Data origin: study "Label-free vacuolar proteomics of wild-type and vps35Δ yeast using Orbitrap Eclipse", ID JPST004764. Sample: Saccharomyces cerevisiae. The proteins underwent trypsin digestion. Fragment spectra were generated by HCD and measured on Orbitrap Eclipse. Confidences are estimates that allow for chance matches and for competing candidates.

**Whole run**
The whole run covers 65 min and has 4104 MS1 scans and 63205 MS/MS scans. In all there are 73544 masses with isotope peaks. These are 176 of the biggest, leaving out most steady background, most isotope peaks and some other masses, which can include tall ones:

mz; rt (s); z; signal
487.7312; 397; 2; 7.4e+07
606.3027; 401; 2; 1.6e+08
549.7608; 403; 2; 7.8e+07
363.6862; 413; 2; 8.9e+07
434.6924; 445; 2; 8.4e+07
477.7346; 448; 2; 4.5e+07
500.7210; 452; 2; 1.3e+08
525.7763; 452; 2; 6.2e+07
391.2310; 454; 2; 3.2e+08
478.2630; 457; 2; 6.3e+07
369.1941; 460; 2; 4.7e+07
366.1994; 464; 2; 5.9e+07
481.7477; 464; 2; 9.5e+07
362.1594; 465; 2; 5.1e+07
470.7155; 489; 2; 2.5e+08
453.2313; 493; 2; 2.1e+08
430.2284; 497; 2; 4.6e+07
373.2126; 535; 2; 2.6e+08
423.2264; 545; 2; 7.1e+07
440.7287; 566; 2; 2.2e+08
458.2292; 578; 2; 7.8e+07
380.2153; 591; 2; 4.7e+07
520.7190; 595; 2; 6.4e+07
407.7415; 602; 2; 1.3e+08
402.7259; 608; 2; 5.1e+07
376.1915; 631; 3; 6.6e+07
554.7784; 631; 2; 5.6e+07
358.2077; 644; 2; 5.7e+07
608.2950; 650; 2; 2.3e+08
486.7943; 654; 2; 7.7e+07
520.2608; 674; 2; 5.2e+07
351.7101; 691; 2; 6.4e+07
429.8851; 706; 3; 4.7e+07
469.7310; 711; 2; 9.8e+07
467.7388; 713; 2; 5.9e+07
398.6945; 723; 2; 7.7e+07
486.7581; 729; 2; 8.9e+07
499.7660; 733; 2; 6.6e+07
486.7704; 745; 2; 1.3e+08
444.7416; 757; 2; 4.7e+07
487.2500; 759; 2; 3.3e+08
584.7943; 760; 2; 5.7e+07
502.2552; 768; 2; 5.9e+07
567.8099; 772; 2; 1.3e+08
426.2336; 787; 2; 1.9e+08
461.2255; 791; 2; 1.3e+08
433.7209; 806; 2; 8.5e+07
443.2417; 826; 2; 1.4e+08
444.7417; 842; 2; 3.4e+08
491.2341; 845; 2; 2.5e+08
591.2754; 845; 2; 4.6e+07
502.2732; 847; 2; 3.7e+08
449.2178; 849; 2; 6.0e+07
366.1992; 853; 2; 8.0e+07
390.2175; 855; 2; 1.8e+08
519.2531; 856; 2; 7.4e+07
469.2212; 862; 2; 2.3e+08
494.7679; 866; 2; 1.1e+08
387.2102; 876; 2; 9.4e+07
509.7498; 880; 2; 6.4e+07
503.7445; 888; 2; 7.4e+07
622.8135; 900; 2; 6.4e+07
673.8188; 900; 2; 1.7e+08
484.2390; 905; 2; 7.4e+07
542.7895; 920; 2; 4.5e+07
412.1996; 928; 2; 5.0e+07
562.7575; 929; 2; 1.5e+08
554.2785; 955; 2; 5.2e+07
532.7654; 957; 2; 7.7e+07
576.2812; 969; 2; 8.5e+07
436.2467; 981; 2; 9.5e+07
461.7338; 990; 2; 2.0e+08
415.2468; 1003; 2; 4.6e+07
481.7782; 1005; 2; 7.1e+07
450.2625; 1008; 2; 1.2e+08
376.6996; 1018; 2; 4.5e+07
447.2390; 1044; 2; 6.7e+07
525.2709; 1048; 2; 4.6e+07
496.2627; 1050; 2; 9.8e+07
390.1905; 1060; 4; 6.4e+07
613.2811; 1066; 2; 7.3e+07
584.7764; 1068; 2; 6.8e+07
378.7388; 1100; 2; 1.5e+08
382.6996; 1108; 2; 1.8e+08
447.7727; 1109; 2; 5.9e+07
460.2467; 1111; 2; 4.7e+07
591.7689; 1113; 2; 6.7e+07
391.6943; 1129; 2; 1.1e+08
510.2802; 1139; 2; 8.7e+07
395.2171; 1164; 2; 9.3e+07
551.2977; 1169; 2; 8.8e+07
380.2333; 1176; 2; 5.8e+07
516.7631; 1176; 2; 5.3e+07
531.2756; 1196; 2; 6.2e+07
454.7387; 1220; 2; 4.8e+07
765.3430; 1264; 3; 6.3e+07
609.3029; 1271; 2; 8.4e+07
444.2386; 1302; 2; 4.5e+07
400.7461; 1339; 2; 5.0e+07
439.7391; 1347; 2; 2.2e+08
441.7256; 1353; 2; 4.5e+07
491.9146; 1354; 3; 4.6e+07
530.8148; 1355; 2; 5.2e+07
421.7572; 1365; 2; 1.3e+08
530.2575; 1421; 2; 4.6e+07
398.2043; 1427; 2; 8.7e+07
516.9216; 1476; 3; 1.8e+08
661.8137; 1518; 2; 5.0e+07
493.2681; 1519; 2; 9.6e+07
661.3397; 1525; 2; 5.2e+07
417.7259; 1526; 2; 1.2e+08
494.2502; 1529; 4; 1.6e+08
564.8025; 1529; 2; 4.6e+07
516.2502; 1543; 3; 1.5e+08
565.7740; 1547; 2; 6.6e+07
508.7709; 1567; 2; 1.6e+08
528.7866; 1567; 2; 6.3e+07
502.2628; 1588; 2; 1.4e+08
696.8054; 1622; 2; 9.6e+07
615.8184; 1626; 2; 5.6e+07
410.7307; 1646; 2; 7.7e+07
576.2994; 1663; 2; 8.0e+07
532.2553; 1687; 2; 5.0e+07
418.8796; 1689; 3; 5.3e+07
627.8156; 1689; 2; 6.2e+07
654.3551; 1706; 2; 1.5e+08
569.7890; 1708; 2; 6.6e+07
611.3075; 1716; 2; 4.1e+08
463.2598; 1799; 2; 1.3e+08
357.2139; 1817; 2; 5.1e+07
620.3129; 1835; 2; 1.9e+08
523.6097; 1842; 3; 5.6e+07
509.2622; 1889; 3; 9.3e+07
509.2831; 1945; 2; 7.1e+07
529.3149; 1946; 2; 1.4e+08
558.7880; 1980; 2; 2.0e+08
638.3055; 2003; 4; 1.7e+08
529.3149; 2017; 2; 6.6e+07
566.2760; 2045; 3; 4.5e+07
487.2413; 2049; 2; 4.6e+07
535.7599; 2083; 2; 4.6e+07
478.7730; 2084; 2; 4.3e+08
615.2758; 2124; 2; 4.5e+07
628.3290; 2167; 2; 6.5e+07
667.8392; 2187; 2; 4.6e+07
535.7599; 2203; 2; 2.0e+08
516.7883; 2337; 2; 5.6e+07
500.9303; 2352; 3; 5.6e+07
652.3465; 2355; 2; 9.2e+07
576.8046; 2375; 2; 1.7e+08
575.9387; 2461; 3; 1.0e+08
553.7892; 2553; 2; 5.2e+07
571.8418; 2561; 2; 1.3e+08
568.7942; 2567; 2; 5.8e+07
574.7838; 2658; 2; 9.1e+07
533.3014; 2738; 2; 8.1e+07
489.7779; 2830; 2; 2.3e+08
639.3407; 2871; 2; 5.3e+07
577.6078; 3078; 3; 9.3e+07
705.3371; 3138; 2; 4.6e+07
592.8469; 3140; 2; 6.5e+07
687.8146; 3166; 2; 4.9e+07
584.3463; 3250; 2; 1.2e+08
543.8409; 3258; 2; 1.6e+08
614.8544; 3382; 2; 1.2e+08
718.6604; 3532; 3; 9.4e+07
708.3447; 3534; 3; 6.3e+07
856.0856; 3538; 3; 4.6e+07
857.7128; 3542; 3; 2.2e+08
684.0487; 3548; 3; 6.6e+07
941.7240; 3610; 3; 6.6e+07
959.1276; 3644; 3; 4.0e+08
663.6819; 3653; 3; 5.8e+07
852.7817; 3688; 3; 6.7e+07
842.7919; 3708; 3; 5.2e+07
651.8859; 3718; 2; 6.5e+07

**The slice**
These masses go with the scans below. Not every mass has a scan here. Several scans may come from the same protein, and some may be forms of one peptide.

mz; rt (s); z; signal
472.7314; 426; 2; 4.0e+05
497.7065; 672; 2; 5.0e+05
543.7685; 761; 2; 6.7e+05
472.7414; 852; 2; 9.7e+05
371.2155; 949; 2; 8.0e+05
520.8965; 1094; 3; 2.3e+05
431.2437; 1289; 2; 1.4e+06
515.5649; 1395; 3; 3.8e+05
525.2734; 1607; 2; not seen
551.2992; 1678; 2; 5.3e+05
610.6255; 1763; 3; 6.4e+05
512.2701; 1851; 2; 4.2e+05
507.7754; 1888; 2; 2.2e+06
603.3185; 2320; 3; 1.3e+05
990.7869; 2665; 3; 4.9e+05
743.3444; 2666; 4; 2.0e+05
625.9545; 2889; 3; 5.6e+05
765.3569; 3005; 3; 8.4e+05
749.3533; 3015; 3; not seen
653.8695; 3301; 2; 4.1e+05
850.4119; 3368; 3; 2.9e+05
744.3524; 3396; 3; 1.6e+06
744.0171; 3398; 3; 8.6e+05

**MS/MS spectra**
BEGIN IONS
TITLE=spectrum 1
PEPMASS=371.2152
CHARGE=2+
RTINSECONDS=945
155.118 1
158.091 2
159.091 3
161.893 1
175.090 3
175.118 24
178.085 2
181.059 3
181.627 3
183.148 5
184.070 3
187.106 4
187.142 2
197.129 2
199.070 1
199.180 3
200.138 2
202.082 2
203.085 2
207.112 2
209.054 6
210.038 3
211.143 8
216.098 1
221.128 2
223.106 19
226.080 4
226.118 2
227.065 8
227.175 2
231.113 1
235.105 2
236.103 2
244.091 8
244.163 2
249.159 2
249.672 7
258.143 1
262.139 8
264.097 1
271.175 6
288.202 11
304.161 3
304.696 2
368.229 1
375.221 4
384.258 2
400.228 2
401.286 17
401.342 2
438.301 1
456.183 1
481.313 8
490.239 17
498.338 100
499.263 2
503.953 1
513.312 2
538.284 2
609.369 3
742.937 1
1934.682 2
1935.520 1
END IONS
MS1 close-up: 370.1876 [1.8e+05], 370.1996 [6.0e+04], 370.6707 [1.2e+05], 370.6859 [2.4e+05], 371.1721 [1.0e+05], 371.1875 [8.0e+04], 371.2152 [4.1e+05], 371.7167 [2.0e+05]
Likeliest peptide: DGALPLR [0.45]; alternatively DGAPLLR [0.15]
These differ by one swap of neighbours.
Source protein: Protein NRD1 (NRD1, P53617), if the peptide is right
Peak annotations under the best match: 498.338 -> y4 | 175.118 -> y1 | 288.202 -> y2 | 211.143 -> int LP | 481.313 -> y4-NH3 | 244.091 -> b3 | 249.672 -> y4++ | 271.175 -> y2-NH3 | 183.148 -> int LP-CO | 226.080 -> b3-H2O | 609.369 -> y6-NH3 | 158.091 -> y1-NH3 | 368.229 -> y3-NH3 | 216.098 -> a3

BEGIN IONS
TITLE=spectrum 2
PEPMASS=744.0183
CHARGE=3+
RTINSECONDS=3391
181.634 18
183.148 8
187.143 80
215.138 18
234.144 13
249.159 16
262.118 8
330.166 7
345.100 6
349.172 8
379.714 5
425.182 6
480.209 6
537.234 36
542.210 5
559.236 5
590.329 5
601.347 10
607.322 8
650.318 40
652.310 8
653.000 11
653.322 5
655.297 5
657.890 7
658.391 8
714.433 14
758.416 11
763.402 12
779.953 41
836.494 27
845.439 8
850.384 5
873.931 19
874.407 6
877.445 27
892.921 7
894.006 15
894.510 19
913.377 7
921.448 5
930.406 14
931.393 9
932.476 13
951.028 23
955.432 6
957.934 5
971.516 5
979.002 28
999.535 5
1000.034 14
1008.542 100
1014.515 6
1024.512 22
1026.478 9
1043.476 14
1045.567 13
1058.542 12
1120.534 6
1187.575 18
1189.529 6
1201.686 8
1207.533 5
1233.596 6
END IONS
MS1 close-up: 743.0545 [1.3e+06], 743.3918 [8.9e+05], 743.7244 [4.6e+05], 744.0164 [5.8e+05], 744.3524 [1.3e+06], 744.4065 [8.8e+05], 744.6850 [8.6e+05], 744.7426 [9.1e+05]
Likeliest peptide: ANQGSQSQELYFNIIGMDSK [0.99]
Source protein: Axial budding pattern protein 2 (AXL2, P38928)
Peak annotations: 650.318 -> y6 | 537.234 -> y5 | 877.445 -> y8 | 1024.512 -> y9 | 1187.575 -> y10 | 1043.476 -> b10 | 234.144 -> y2 | 763.402 -> y7 | 349.172 -> y3 | 480.209 -> y4 | 425.182 -> int YFN | 921.448 -> y16-H2O++

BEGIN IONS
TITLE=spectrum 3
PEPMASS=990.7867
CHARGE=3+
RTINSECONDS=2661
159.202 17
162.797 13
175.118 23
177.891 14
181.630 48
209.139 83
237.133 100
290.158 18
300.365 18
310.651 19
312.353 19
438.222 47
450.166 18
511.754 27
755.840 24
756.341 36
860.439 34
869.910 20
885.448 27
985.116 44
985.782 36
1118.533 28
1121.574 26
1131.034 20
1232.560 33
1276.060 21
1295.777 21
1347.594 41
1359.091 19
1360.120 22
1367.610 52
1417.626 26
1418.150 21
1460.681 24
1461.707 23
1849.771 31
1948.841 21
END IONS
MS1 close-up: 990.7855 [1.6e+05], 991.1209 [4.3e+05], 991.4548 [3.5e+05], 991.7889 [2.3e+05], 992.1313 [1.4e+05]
Likeliest peptide: HVAIDTTHFVC[+57.0215]NDLDNEESNEELIR [0.90]
Source protein: Chitin biosynthesis protein CHS5 (CHS5, Q12114)
Peak annotations: 237.133 -> b2 | 209.139 -> a2 | 1367.610 -> y23++ | 438.222 -> b8++ | 985.116 -> precursor-NH3+++ | 1347.594 -> y11 | 756.341 -> b13++ M+1 | 860.439 -> y7 | 1232.560 -> y10 | 1849.771 -> y15 | 1118.533 -> y9 | 511.754 -> b9++ | 1121.574 -> b10 | 755.840 -> b13++ | 1460.681 -> y12 | 175.118 -> y1 | 1948.841 -> y16 | 869.910 -> b15++ | 1359.091 -> y23-NH3++ | 290.158 -> b3-H2O

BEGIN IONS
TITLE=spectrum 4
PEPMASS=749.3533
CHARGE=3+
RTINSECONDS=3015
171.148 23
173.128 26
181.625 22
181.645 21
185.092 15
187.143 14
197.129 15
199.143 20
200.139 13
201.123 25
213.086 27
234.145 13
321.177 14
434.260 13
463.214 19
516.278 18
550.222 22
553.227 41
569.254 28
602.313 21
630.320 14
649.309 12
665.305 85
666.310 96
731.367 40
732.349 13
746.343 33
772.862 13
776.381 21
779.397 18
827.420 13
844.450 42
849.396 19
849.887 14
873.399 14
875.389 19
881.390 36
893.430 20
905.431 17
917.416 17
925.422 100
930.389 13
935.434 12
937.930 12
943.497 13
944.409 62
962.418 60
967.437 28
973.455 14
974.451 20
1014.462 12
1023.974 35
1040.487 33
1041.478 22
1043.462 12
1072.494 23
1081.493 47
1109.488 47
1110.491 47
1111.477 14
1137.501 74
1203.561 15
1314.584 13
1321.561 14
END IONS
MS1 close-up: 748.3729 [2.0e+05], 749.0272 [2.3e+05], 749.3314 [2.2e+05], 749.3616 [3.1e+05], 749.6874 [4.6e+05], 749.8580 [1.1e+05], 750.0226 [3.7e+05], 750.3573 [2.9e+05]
Compared with scan 2, the neutral mass is about 16.01 Da heavier. The peaks in common include scan 2's b10 and y2. Shifted by that mass: that scan's y5 to 553.227, y6 to 666.310, y7 to 779.397, y8 to 893.430, y10 to 1203.561.
Likeliest peptide: ANQGSQSQELYFNIIGM[+15.9949]DSK [0.90]
Source protein: Axial budding pattern protein 2 (AXL2, P38928)
Peak annotations: 666.310 -> y6 | 553.227 -> y5 | 602.313 -> y6-CH4SO | 893.430 -> y8 | 779.397 -> y7 | 1203.561 -> y10 | 930.389 -> b9 | 234.145 -> y2 | 1043.462 -> b10

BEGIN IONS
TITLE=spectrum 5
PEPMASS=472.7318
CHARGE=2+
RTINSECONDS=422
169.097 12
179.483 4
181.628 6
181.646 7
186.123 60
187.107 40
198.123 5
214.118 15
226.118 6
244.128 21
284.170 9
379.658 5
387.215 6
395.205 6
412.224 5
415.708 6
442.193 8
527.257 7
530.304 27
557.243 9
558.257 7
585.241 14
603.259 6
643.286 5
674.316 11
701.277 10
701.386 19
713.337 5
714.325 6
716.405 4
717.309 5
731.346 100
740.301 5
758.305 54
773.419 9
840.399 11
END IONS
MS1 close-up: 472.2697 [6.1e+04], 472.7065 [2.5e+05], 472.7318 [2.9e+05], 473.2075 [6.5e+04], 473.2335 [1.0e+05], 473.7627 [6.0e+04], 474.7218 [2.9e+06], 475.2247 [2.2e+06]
Likeliest peptide: NVGFDQHK [0.99]
Source protein: Ribosome biogenesis protein MAK21 (MAK21, Q12176)
Peak annotations: 731.346 -> y6 | 186.123 -> a2 | 214.118 -> b2 | 674.316 -> y5 | 284.170 -> y2 | 527.257 -> y4 | 395.205 -> y3-NH3 | 714.325 -> y6-NH3 | 415.708 -> y7++ | 643.286 -> b6-H2O | 713.337 -> y6-H2O | 412.224 -> y3

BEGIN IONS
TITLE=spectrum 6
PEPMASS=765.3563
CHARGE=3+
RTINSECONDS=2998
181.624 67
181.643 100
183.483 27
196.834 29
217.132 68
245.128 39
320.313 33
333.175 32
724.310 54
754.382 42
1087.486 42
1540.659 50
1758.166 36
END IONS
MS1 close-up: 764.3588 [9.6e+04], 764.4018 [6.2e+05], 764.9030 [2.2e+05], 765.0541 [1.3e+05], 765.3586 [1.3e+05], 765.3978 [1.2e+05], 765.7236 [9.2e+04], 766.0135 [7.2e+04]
Likeliest peptide: PFLSTHAPIENDTFFEDADK [0.60]
Source protein: Ergosteryl-beta-glucosidase (EGH1, P40566), if the peptide is right
Peak annotations: 217.132 -> a2 | 724.310 -> y6 | 1540.659 -> y13 | 754.382 -> b7 | 245.128 -> b2 | 333.175 -> y3

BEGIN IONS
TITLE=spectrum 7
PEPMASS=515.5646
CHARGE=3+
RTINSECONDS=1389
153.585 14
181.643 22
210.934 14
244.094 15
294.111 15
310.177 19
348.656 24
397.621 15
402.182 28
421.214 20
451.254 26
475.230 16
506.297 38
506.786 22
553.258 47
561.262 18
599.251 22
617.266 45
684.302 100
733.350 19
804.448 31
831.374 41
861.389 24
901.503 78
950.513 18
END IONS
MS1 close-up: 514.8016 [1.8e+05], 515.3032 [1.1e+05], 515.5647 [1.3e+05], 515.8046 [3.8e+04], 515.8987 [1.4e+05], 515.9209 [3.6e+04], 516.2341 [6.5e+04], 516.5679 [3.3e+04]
Likeliest peptide: TYHQSPFMDQYK [0.99]
Source protein: Carbon catabolite-derepressing protein kinase (SNF1, P06782)
Peak annotations: 684.302 -> y5 | 553.258 -> y4 | 617.266 -> b5 | 831.374 -> y6 | 402.182 -> b3 | 348.656 -> b6-H2O++ | 861.389 -> b7 | 599.251 -> b5-H2O | 421.214 -> y3-NH3 | 310.177 -> y2 | 244.094 -> int DQ

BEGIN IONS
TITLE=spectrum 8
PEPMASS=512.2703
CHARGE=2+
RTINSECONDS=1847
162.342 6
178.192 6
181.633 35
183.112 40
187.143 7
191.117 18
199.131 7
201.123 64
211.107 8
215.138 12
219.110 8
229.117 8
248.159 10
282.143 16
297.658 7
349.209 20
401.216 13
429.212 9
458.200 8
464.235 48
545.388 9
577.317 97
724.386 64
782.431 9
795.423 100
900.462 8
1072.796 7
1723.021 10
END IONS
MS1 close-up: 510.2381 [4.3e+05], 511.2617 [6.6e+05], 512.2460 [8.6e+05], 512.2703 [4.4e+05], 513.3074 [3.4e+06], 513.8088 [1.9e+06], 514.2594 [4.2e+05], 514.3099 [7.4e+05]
Likeliest peptide: EVAFLDTTK [0.99]
Source protein: Coatomer subunit beta (SEC26, P41810)
Peak annotations: 795.423 -> y7 | 577.317 -> y5 | 201.123 -> a2 | 724.386 -> y6 | 464.235 -> y4 | 349.209 -> y3 | 282.143 -> b3-H2O | 248.159 -> y2 | 429.212 -> b4-H2O | 229.117 -> b2 | 211.107 -> b2-H2O

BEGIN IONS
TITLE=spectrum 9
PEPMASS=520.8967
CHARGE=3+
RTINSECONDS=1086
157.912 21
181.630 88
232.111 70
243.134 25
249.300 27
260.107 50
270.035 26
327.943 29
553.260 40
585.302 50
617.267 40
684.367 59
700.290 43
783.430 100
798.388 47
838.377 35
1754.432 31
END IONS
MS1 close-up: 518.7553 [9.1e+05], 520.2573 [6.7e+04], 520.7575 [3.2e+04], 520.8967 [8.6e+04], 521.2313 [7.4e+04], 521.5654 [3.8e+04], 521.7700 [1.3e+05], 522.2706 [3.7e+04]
Relative to scan 7, this peptide measures about 16.00 Da heavier. Recurring here: scan 7's b5 and y4. Moved by the same mass: that scan's y5 to 700.290.
Likeliest peptide: TYHQSPFM[+15.9949]DQYK [0.90]
Source protein: Carbon catabolite-derepressing protein kinase (SNF1, P06782)
Peak annotations: 700.290 -> y5 | 553.260 -> y4 | 617.267 -> b5

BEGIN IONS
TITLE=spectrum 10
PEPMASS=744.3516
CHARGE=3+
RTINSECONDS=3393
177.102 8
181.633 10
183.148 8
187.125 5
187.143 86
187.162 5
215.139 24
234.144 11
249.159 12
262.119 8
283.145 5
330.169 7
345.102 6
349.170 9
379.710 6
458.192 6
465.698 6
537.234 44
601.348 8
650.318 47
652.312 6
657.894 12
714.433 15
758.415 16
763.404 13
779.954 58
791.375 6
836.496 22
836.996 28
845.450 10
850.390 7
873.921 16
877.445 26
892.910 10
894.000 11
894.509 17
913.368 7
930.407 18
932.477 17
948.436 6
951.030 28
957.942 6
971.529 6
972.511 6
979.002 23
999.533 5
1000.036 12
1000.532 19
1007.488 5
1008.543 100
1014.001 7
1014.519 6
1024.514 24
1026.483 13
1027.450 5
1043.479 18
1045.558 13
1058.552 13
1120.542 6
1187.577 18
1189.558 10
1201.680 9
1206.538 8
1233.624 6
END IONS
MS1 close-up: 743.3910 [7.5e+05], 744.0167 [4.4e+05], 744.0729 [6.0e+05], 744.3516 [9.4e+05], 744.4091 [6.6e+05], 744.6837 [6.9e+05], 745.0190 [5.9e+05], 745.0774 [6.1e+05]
Likeliest peptide: ANQGSQSQELYFNIIGMDSK at M+1 [0.99]
Source protein: Axial budding pattern protein 2 (AXL2, P38928)
Peak annotations: 650.318 -> y6 | 537.234 -> y5 | 877.445 -> y8 | 1024.514 -> y9 | 1043.479 -> b10 | 1187.577 -> y10 | 763.404 -> y7 | 234.144 -> y2 | 349.170 -> y3 | 1206.538 -> b11 | 913.368 -> b9-NH3 | 1007.488 -> y9-NH3

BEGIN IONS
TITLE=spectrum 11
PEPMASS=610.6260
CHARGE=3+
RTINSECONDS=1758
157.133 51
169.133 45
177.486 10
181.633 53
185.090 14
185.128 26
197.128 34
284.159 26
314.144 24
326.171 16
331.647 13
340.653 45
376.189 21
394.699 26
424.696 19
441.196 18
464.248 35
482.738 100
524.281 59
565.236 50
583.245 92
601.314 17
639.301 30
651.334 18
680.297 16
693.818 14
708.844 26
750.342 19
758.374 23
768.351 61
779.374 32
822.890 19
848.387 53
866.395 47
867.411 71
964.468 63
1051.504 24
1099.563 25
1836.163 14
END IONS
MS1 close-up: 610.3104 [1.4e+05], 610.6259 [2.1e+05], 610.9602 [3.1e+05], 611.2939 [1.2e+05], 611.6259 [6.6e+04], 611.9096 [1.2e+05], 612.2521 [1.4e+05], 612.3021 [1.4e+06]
Likeliest peptide: SGHETAPVSPVEDPLHAS [0.99]
Source protein: Chitin biosynthesis protein CHS5 (CHS5, Q12114)
Peak annotations: 482.738 -> y9++ | 583.245 -> b6 | 867.411 -> y8 | 964.468 -> y9 | 768.351 -> y7 | 524.281 -> y5 | 848.387 -> b9-H2O | 565.236 -> b6-H2O | 866.395 -> b9 | 169.133 -> int PV-CO | 340.653 -> b7++ | 197.128 -> int PV | 779.374 -> b8 | 639.301 -> y6 | 284.159 -> int PVS | 1051.504 -> y10 | 314.144 -> y3 | 424.696 -> b9-H2O++ | 750.342 -> y7-H2O | 441.196 -> int PVED | 651.334 -> int PVEDPL | 326.171 -> int PVE | 680.297 -> b7 | 185.090 -> int SP | 331.647 -> b7-H2O++

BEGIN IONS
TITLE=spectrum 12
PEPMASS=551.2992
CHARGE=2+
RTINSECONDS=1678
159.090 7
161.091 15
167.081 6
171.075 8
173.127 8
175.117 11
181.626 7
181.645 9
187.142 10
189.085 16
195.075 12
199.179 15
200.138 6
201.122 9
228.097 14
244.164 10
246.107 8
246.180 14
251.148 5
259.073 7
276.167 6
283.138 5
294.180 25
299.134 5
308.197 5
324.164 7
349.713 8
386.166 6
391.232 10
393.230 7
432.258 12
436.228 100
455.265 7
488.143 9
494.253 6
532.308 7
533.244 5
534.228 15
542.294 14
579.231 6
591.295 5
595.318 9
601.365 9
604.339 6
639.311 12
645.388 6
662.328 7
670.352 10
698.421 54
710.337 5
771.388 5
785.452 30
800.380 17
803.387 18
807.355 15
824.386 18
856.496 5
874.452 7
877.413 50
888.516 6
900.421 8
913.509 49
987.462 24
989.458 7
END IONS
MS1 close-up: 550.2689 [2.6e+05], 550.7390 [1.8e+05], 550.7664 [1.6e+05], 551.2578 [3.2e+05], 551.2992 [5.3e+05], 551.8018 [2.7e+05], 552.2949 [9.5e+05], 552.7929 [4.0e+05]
Likeliest peptide: STGASPPIFPK [0.99]
Source protein: Putative zinc metalloproteinase YIL108W (YIL108W, P40483)
Peak annotations: 698.421 -> y6 | 913.509 -> y9 | 785.452 -> y7 | 189.085 -> b2 | 161.091 -> a2 | 228.097 -> b3-H2O | 542.294 -> precursor-H2O++ | 244.164 -> y2 | 391.232 -> y3 | 601.365 -> y5 | 349.713 -> y6++ | 171.075 -> b2-H2O | 246.107 -> b3 | 455.265 -> int PPIF | 393.230 -> y7++ | 386.166 -> b5-H2O | 308.197 -> int PPI | 299.134 -> b4-H2O | 856.496 -> y8

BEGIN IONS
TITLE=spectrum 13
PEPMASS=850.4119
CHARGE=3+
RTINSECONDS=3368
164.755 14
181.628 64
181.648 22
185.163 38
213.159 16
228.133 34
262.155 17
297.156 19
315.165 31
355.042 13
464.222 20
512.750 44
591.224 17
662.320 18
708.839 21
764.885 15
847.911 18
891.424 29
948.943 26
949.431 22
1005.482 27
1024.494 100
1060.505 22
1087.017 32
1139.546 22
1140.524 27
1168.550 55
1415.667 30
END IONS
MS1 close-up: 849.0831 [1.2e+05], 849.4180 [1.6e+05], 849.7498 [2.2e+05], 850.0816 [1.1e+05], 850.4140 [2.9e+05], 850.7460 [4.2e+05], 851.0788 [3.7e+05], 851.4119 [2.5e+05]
Likeliest peptide: INSVQQGMYIYLDPHQDVWSR [0.90]
Source protein: Ergosteryl-beta-glucosidase (EGH1, P40566)
Peak annotations: 1024.494 -> y8 | 512.750 -> y8++ | 228.133 -> b2 | 315.165 -> b3 | 1415.667 -> y11 | 464.222 -> y7++ | 297.156 -> b3-H2O | 662.320 -> y5 | 764.885 -> y12++

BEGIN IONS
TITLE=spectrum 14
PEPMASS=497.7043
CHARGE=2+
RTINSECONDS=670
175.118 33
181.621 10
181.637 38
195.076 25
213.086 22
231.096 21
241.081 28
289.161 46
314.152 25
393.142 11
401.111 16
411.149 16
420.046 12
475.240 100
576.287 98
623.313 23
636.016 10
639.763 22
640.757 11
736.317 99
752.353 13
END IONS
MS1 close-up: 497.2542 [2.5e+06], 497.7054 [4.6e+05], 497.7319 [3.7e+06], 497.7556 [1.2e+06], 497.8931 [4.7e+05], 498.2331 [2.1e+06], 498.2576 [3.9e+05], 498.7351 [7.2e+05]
Likeliest peptide: EEC[+57.0215]TWNR [0.99]
Source protein: Putative zinc metalloproteinase YIL108W (YIL108W, P40483)
Peak annotations: 475.240 -> y3 | 736.317 -> y5 | 576.287 -> y4 | 289.161 -> y2 | 175.118 -> y1 | 241.081 -> b2-H2O | 231.096 -> a2 | 401.111 -> b3-H2O

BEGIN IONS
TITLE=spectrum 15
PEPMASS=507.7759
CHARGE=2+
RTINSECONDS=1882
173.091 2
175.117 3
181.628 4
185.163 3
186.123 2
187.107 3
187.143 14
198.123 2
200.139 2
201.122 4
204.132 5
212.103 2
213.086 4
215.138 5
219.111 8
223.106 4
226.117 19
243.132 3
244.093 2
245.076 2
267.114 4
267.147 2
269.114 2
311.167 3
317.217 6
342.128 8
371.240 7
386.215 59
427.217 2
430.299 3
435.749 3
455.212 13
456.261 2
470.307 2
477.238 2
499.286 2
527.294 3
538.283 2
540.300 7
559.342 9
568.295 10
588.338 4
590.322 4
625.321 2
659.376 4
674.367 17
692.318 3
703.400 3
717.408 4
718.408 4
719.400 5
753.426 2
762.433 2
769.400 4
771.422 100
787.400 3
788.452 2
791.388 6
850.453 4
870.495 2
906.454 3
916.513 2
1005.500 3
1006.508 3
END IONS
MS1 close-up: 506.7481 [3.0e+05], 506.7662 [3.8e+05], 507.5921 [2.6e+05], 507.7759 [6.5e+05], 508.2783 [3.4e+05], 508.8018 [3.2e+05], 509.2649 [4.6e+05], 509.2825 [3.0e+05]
Likeliest peptide: GSVPDELLGK [0.99]
Source protein: Axial budding pattern protein 2 (AXL2, P38928)
Peak annotations: 771.422 -> y7 | 386.215 -> y7++ | 226.117 -> b3-H2O | 674.367 -> y6 | 455.212 -> int PDEL | 568.295 -> int PDELL | 559.342 -> y5 | 342.128 -> int PDE | 317.217 -> y3 | 204.132 -> y2 | 215.138 -> int EL-CO | 213.086 -> int PD | 430.299 -> y4 | 187.107 -> y2-NH3 | 435.749 -> y8++ | 243.132 -> int EL | 245.076 -> int DE | 186.123 -> y2-H2O | 870.495 -> y8 | 625.321 -> int PDELLG

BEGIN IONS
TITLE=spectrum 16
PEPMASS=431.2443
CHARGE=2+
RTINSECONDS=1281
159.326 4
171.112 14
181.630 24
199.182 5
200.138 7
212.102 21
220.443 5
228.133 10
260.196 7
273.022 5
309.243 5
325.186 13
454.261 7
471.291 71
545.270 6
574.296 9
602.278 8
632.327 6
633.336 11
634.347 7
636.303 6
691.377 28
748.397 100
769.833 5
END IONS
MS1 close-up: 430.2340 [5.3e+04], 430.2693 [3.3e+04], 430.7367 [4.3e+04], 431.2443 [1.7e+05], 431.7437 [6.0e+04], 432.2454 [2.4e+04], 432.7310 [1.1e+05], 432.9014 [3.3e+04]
Likeliest peptide: LGGYPNIK [0.99]
Source protein: Putative zinc metalloproteinase YIL108W (YIL108W, P40483)
Peak annotations: 748.397 -> y7 | 471.291 -> y4 | 691.377 -> y6 | 212.102 -> int PN | 171.112 -> b2 | 325.186 -> int PNI | 228.133 -> b3 | 260.196 -> y2 | 454.261 -> y4-NH3 | 200.138 -> a3 | 634.347 -> y5

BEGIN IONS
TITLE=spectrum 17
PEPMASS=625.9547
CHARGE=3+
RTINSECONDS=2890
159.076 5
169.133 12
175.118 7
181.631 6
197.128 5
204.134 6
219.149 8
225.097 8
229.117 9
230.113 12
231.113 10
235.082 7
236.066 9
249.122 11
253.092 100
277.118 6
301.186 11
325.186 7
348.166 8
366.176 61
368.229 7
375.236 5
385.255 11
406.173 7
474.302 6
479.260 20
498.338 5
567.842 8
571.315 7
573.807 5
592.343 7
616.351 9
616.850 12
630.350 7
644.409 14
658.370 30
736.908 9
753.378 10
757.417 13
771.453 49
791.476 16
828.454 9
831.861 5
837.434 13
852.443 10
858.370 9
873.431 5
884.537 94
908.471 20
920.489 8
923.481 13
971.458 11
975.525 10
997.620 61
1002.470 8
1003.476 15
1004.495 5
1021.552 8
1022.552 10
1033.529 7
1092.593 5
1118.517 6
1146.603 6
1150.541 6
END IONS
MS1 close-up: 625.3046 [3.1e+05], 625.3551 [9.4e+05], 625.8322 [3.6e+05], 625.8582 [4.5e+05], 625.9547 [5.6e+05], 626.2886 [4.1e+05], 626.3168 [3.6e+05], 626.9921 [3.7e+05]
Likeliest peptide: PVQAAC[+57.0215]MFLDTHWDGK [0.55]
Source protein: Putative zinc metalloproteinase YIL108W (YIL108W, P40483), if the peptide is right
Peak annotations: 169.133 -> a2 | 971.458 -> y8 | 858.370 -> y7 | 325.186 -> b3 | 204.134 -> y2 | 1118.517 -> y9 | 197.128 -> b2 | 831.861 -> y14-NH3++

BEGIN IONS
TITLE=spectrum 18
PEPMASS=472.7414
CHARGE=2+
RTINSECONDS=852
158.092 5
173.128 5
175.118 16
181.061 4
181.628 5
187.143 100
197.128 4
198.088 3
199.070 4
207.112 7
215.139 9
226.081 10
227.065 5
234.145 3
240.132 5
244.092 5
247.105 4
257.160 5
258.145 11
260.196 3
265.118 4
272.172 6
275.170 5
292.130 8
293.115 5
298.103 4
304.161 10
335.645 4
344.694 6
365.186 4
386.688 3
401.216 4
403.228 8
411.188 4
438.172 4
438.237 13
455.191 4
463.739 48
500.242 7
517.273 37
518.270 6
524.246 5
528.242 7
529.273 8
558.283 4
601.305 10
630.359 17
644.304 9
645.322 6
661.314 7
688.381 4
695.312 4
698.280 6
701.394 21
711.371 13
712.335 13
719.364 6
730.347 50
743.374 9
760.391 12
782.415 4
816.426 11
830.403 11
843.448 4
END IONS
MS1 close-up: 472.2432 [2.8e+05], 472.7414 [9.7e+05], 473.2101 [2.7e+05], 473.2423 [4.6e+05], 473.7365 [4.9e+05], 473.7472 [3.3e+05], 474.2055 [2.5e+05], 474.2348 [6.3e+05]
Likeliest peptide: QDALNVER [0.99]
Source protein: Ribosome biogenesis protein MAK21 (MAK21, Q12176)
Peak annotations: 463.739 -> precursor-H2O++ | 517.273 -> y4 | 701.394 -> y6 | 630.359 -> y5 | 175.118 -> y1 | 816.426 -> y7 | 226.081 -> b2-H2O | 304.161 -> y2 | 403.228 -> y3 | 500.242 -> y4-NH3 | 244.092 -> b2 | 158.092 -> y1-NH3 | 227.065 -> b2-NH3 | 524.246 -> b5-H2O | 298.103 -> b3-NH3 | 411.188 -> b4-NH3
Likely co-fragmented peptide: LSVDQEPR/2 at m/z 472.24, with 272.172 -> y2 | 401.216 -> y3 | 529.273 -> y4 | 644.304 -> y5 | 830.403 -> y7

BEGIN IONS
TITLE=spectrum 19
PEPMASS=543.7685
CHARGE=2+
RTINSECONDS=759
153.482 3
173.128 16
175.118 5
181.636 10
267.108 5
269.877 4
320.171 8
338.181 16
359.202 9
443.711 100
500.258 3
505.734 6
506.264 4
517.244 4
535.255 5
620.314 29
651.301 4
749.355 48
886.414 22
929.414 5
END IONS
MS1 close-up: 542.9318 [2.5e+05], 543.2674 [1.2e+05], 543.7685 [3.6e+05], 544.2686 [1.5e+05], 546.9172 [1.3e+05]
Likeliest peptide: no reliable match

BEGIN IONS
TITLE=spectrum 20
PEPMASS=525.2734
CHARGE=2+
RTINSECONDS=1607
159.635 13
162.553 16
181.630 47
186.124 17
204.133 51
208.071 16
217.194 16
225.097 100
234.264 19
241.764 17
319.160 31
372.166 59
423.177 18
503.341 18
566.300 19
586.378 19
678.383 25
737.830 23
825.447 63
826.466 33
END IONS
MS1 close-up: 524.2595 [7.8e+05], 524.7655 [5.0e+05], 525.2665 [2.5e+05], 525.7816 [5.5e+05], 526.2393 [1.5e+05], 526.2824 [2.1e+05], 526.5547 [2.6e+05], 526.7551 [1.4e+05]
Likeliest peptide: SHFIFVDGK [0.99]
Source protein: Peroxiredoxin DOT5 (DOT5, P40553)
Peak annotations: 225.097 -> b2 | 825.447 -> y7 | 372.166 -> b3 | 204.133 -> y2 | 319.160 -> y3 | 678.383 -> y6 | 186.124 -> y2-H2O

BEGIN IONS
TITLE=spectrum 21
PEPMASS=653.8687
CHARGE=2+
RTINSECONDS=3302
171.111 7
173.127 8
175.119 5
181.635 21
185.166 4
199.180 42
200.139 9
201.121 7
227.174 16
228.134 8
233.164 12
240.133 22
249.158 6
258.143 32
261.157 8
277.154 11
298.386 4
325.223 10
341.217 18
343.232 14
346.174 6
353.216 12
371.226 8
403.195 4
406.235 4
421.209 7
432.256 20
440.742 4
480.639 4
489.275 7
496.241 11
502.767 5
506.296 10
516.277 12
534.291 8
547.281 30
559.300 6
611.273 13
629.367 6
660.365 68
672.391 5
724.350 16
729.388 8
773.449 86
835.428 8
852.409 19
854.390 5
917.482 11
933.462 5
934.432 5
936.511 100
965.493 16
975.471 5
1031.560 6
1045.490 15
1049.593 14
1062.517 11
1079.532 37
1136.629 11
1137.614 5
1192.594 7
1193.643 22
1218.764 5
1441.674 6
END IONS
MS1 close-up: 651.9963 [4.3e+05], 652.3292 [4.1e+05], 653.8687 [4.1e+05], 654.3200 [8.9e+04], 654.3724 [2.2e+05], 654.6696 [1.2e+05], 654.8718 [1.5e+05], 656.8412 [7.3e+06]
Likeliest peptide: LGSLYIIDSIGR [0.99]
Source protein: Protein NRD1 (NRD1, P53617)
Peak annotations: 936.511 -> y8 | 773.449 -> y7 | 660.365 -> y6 | 199.180 -> int II-CO | 258.143 -> b3 | 547.281 -> y5 | 240.133 -> b3-H2O | 1193.643 -> y11 | 432.256 -> y4 | 227.174 -> int II | 343.232 -> a4 | 1049.593 -> y9 | 353.216 -> b4-H2O | 516.277 -> b5-H2O | 277.154 -> int LY | 1136.629 -> y10 | 506.296 -> a5 | 173.127 -> int SL-CO | 534.291 -> b5 | 371.226 -> b4 | 201.121 -> int SL | 421.209 -> int GSLY | 171.111 -> b2 | 249.158 -> int LY-CO | 629.367 -> b6-H2O | 175.119 -> y1

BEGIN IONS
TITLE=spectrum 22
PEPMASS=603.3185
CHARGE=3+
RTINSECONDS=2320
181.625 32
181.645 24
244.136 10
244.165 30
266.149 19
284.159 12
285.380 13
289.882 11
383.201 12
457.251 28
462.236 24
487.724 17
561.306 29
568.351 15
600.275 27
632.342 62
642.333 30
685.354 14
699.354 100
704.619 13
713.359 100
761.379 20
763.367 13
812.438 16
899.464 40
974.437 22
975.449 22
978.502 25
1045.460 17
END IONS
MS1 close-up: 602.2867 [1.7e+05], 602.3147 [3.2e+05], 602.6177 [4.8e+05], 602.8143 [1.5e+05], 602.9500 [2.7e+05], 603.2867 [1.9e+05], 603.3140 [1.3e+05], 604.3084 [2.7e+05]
Likeliest peptide: GHIEYLPVSLGGQGPQR [0.90]
Source protein: Putative zinc metalloproteinase YIL108W (YIL108W, P40483)
Peak annotations: 699.354 -> y7 | 713.359 -> b6 | 899.464 -> y9 | 642.333 -> y6 | 457.251 -> y4 | 600.275 -> b5 | 978.502 -> b9-H2O | 266.149 -> int PVS-H2O | 812.438 -> y8 | 284.159 -> int PVS | 383.201 -> y3-NH3

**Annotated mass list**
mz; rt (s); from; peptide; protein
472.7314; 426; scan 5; NVGFDQHK; MAK21
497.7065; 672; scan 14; EEC[+57.0215]TWNR; YIL108W
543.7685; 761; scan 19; unlabelled; -
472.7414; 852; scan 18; QDALNVER; MAK21
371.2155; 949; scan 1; DGALPLR (only a guess); NRD1, if the peptide is right
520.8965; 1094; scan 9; TYHQSPFM[+15.9949]DQYK; SNF1
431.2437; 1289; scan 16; LGGYPNIK; YIL108W
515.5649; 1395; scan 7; TYHQSPFMDQYK; SNF1
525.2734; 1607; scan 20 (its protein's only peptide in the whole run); SHFIFVDGK; DOT5 (rests on one peptide)
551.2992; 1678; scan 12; STGASPPIFPK; YIL108W
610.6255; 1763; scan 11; SGHETAPVSPVEDPLHAS; CHS5
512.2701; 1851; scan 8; EVAFLDTTK; SEC26
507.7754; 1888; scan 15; GSVPDELLGK; AXL2
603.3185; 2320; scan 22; GHIEYLPVSLGGQGPQR; YIL108W
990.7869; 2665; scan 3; HVAIDTTHFVC[+57.0215]NDLDNEESNEELIR; CHS5
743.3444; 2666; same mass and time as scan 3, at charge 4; HVAIDTTHFVC[+57.0215]NDLDNEESNEELIR; CHS5
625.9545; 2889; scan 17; PVQAAC[+57.0215]MFLDTHWDGK (uncertain); YIL108W, if the peptide is right
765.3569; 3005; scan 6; PFLSTHAPIENDTFFEDADK (uncertain); EGH1, if the peptide is right
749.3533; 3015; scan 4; ANQGSQSQELYFNIIGM[+15.9949]DSK; AXL2
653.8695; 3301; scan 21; LGSLYIIDSIGR; NRD1
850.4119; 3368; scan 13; INSVQQGMYIYLDPHQDVWSR; EGH1
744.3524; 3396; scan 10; ANQGSQSQELYFNIIGMDSK at M+1; AXL2
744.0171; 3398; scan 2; ANQGSQSQELYFNIIGMDSK; AXL2

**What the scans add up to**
- Scans 2, 4, 10 and 15: 2 peptides of Axial budding pattern protein 2 (AXL2, P38928). These scans cover residues 309-318 and 423-442 of its 823 residues.
- Scans 3 and 11: 2 peptides of Chitin biosynthesis protein CHS5 (CHS5, Q12114). These scans cover residues 207-231 and 330-347 of its 671 residues.
- Scans 5 and 18: 2 peptides of Ribosome biogenesis protein MAK21 (MAK21, Q12176). These scans cover residues 107-114 and 650-657 of its 1025 residues.
- Scans 12, 14, 16 and 22: 4 peptides of Putative zinc metalloproteinase YIL108W (YIL108W, P40483). These scans cover residues 357-374, 403-410 and 442-458 of its 696 residues. Scan 17 may belong here too.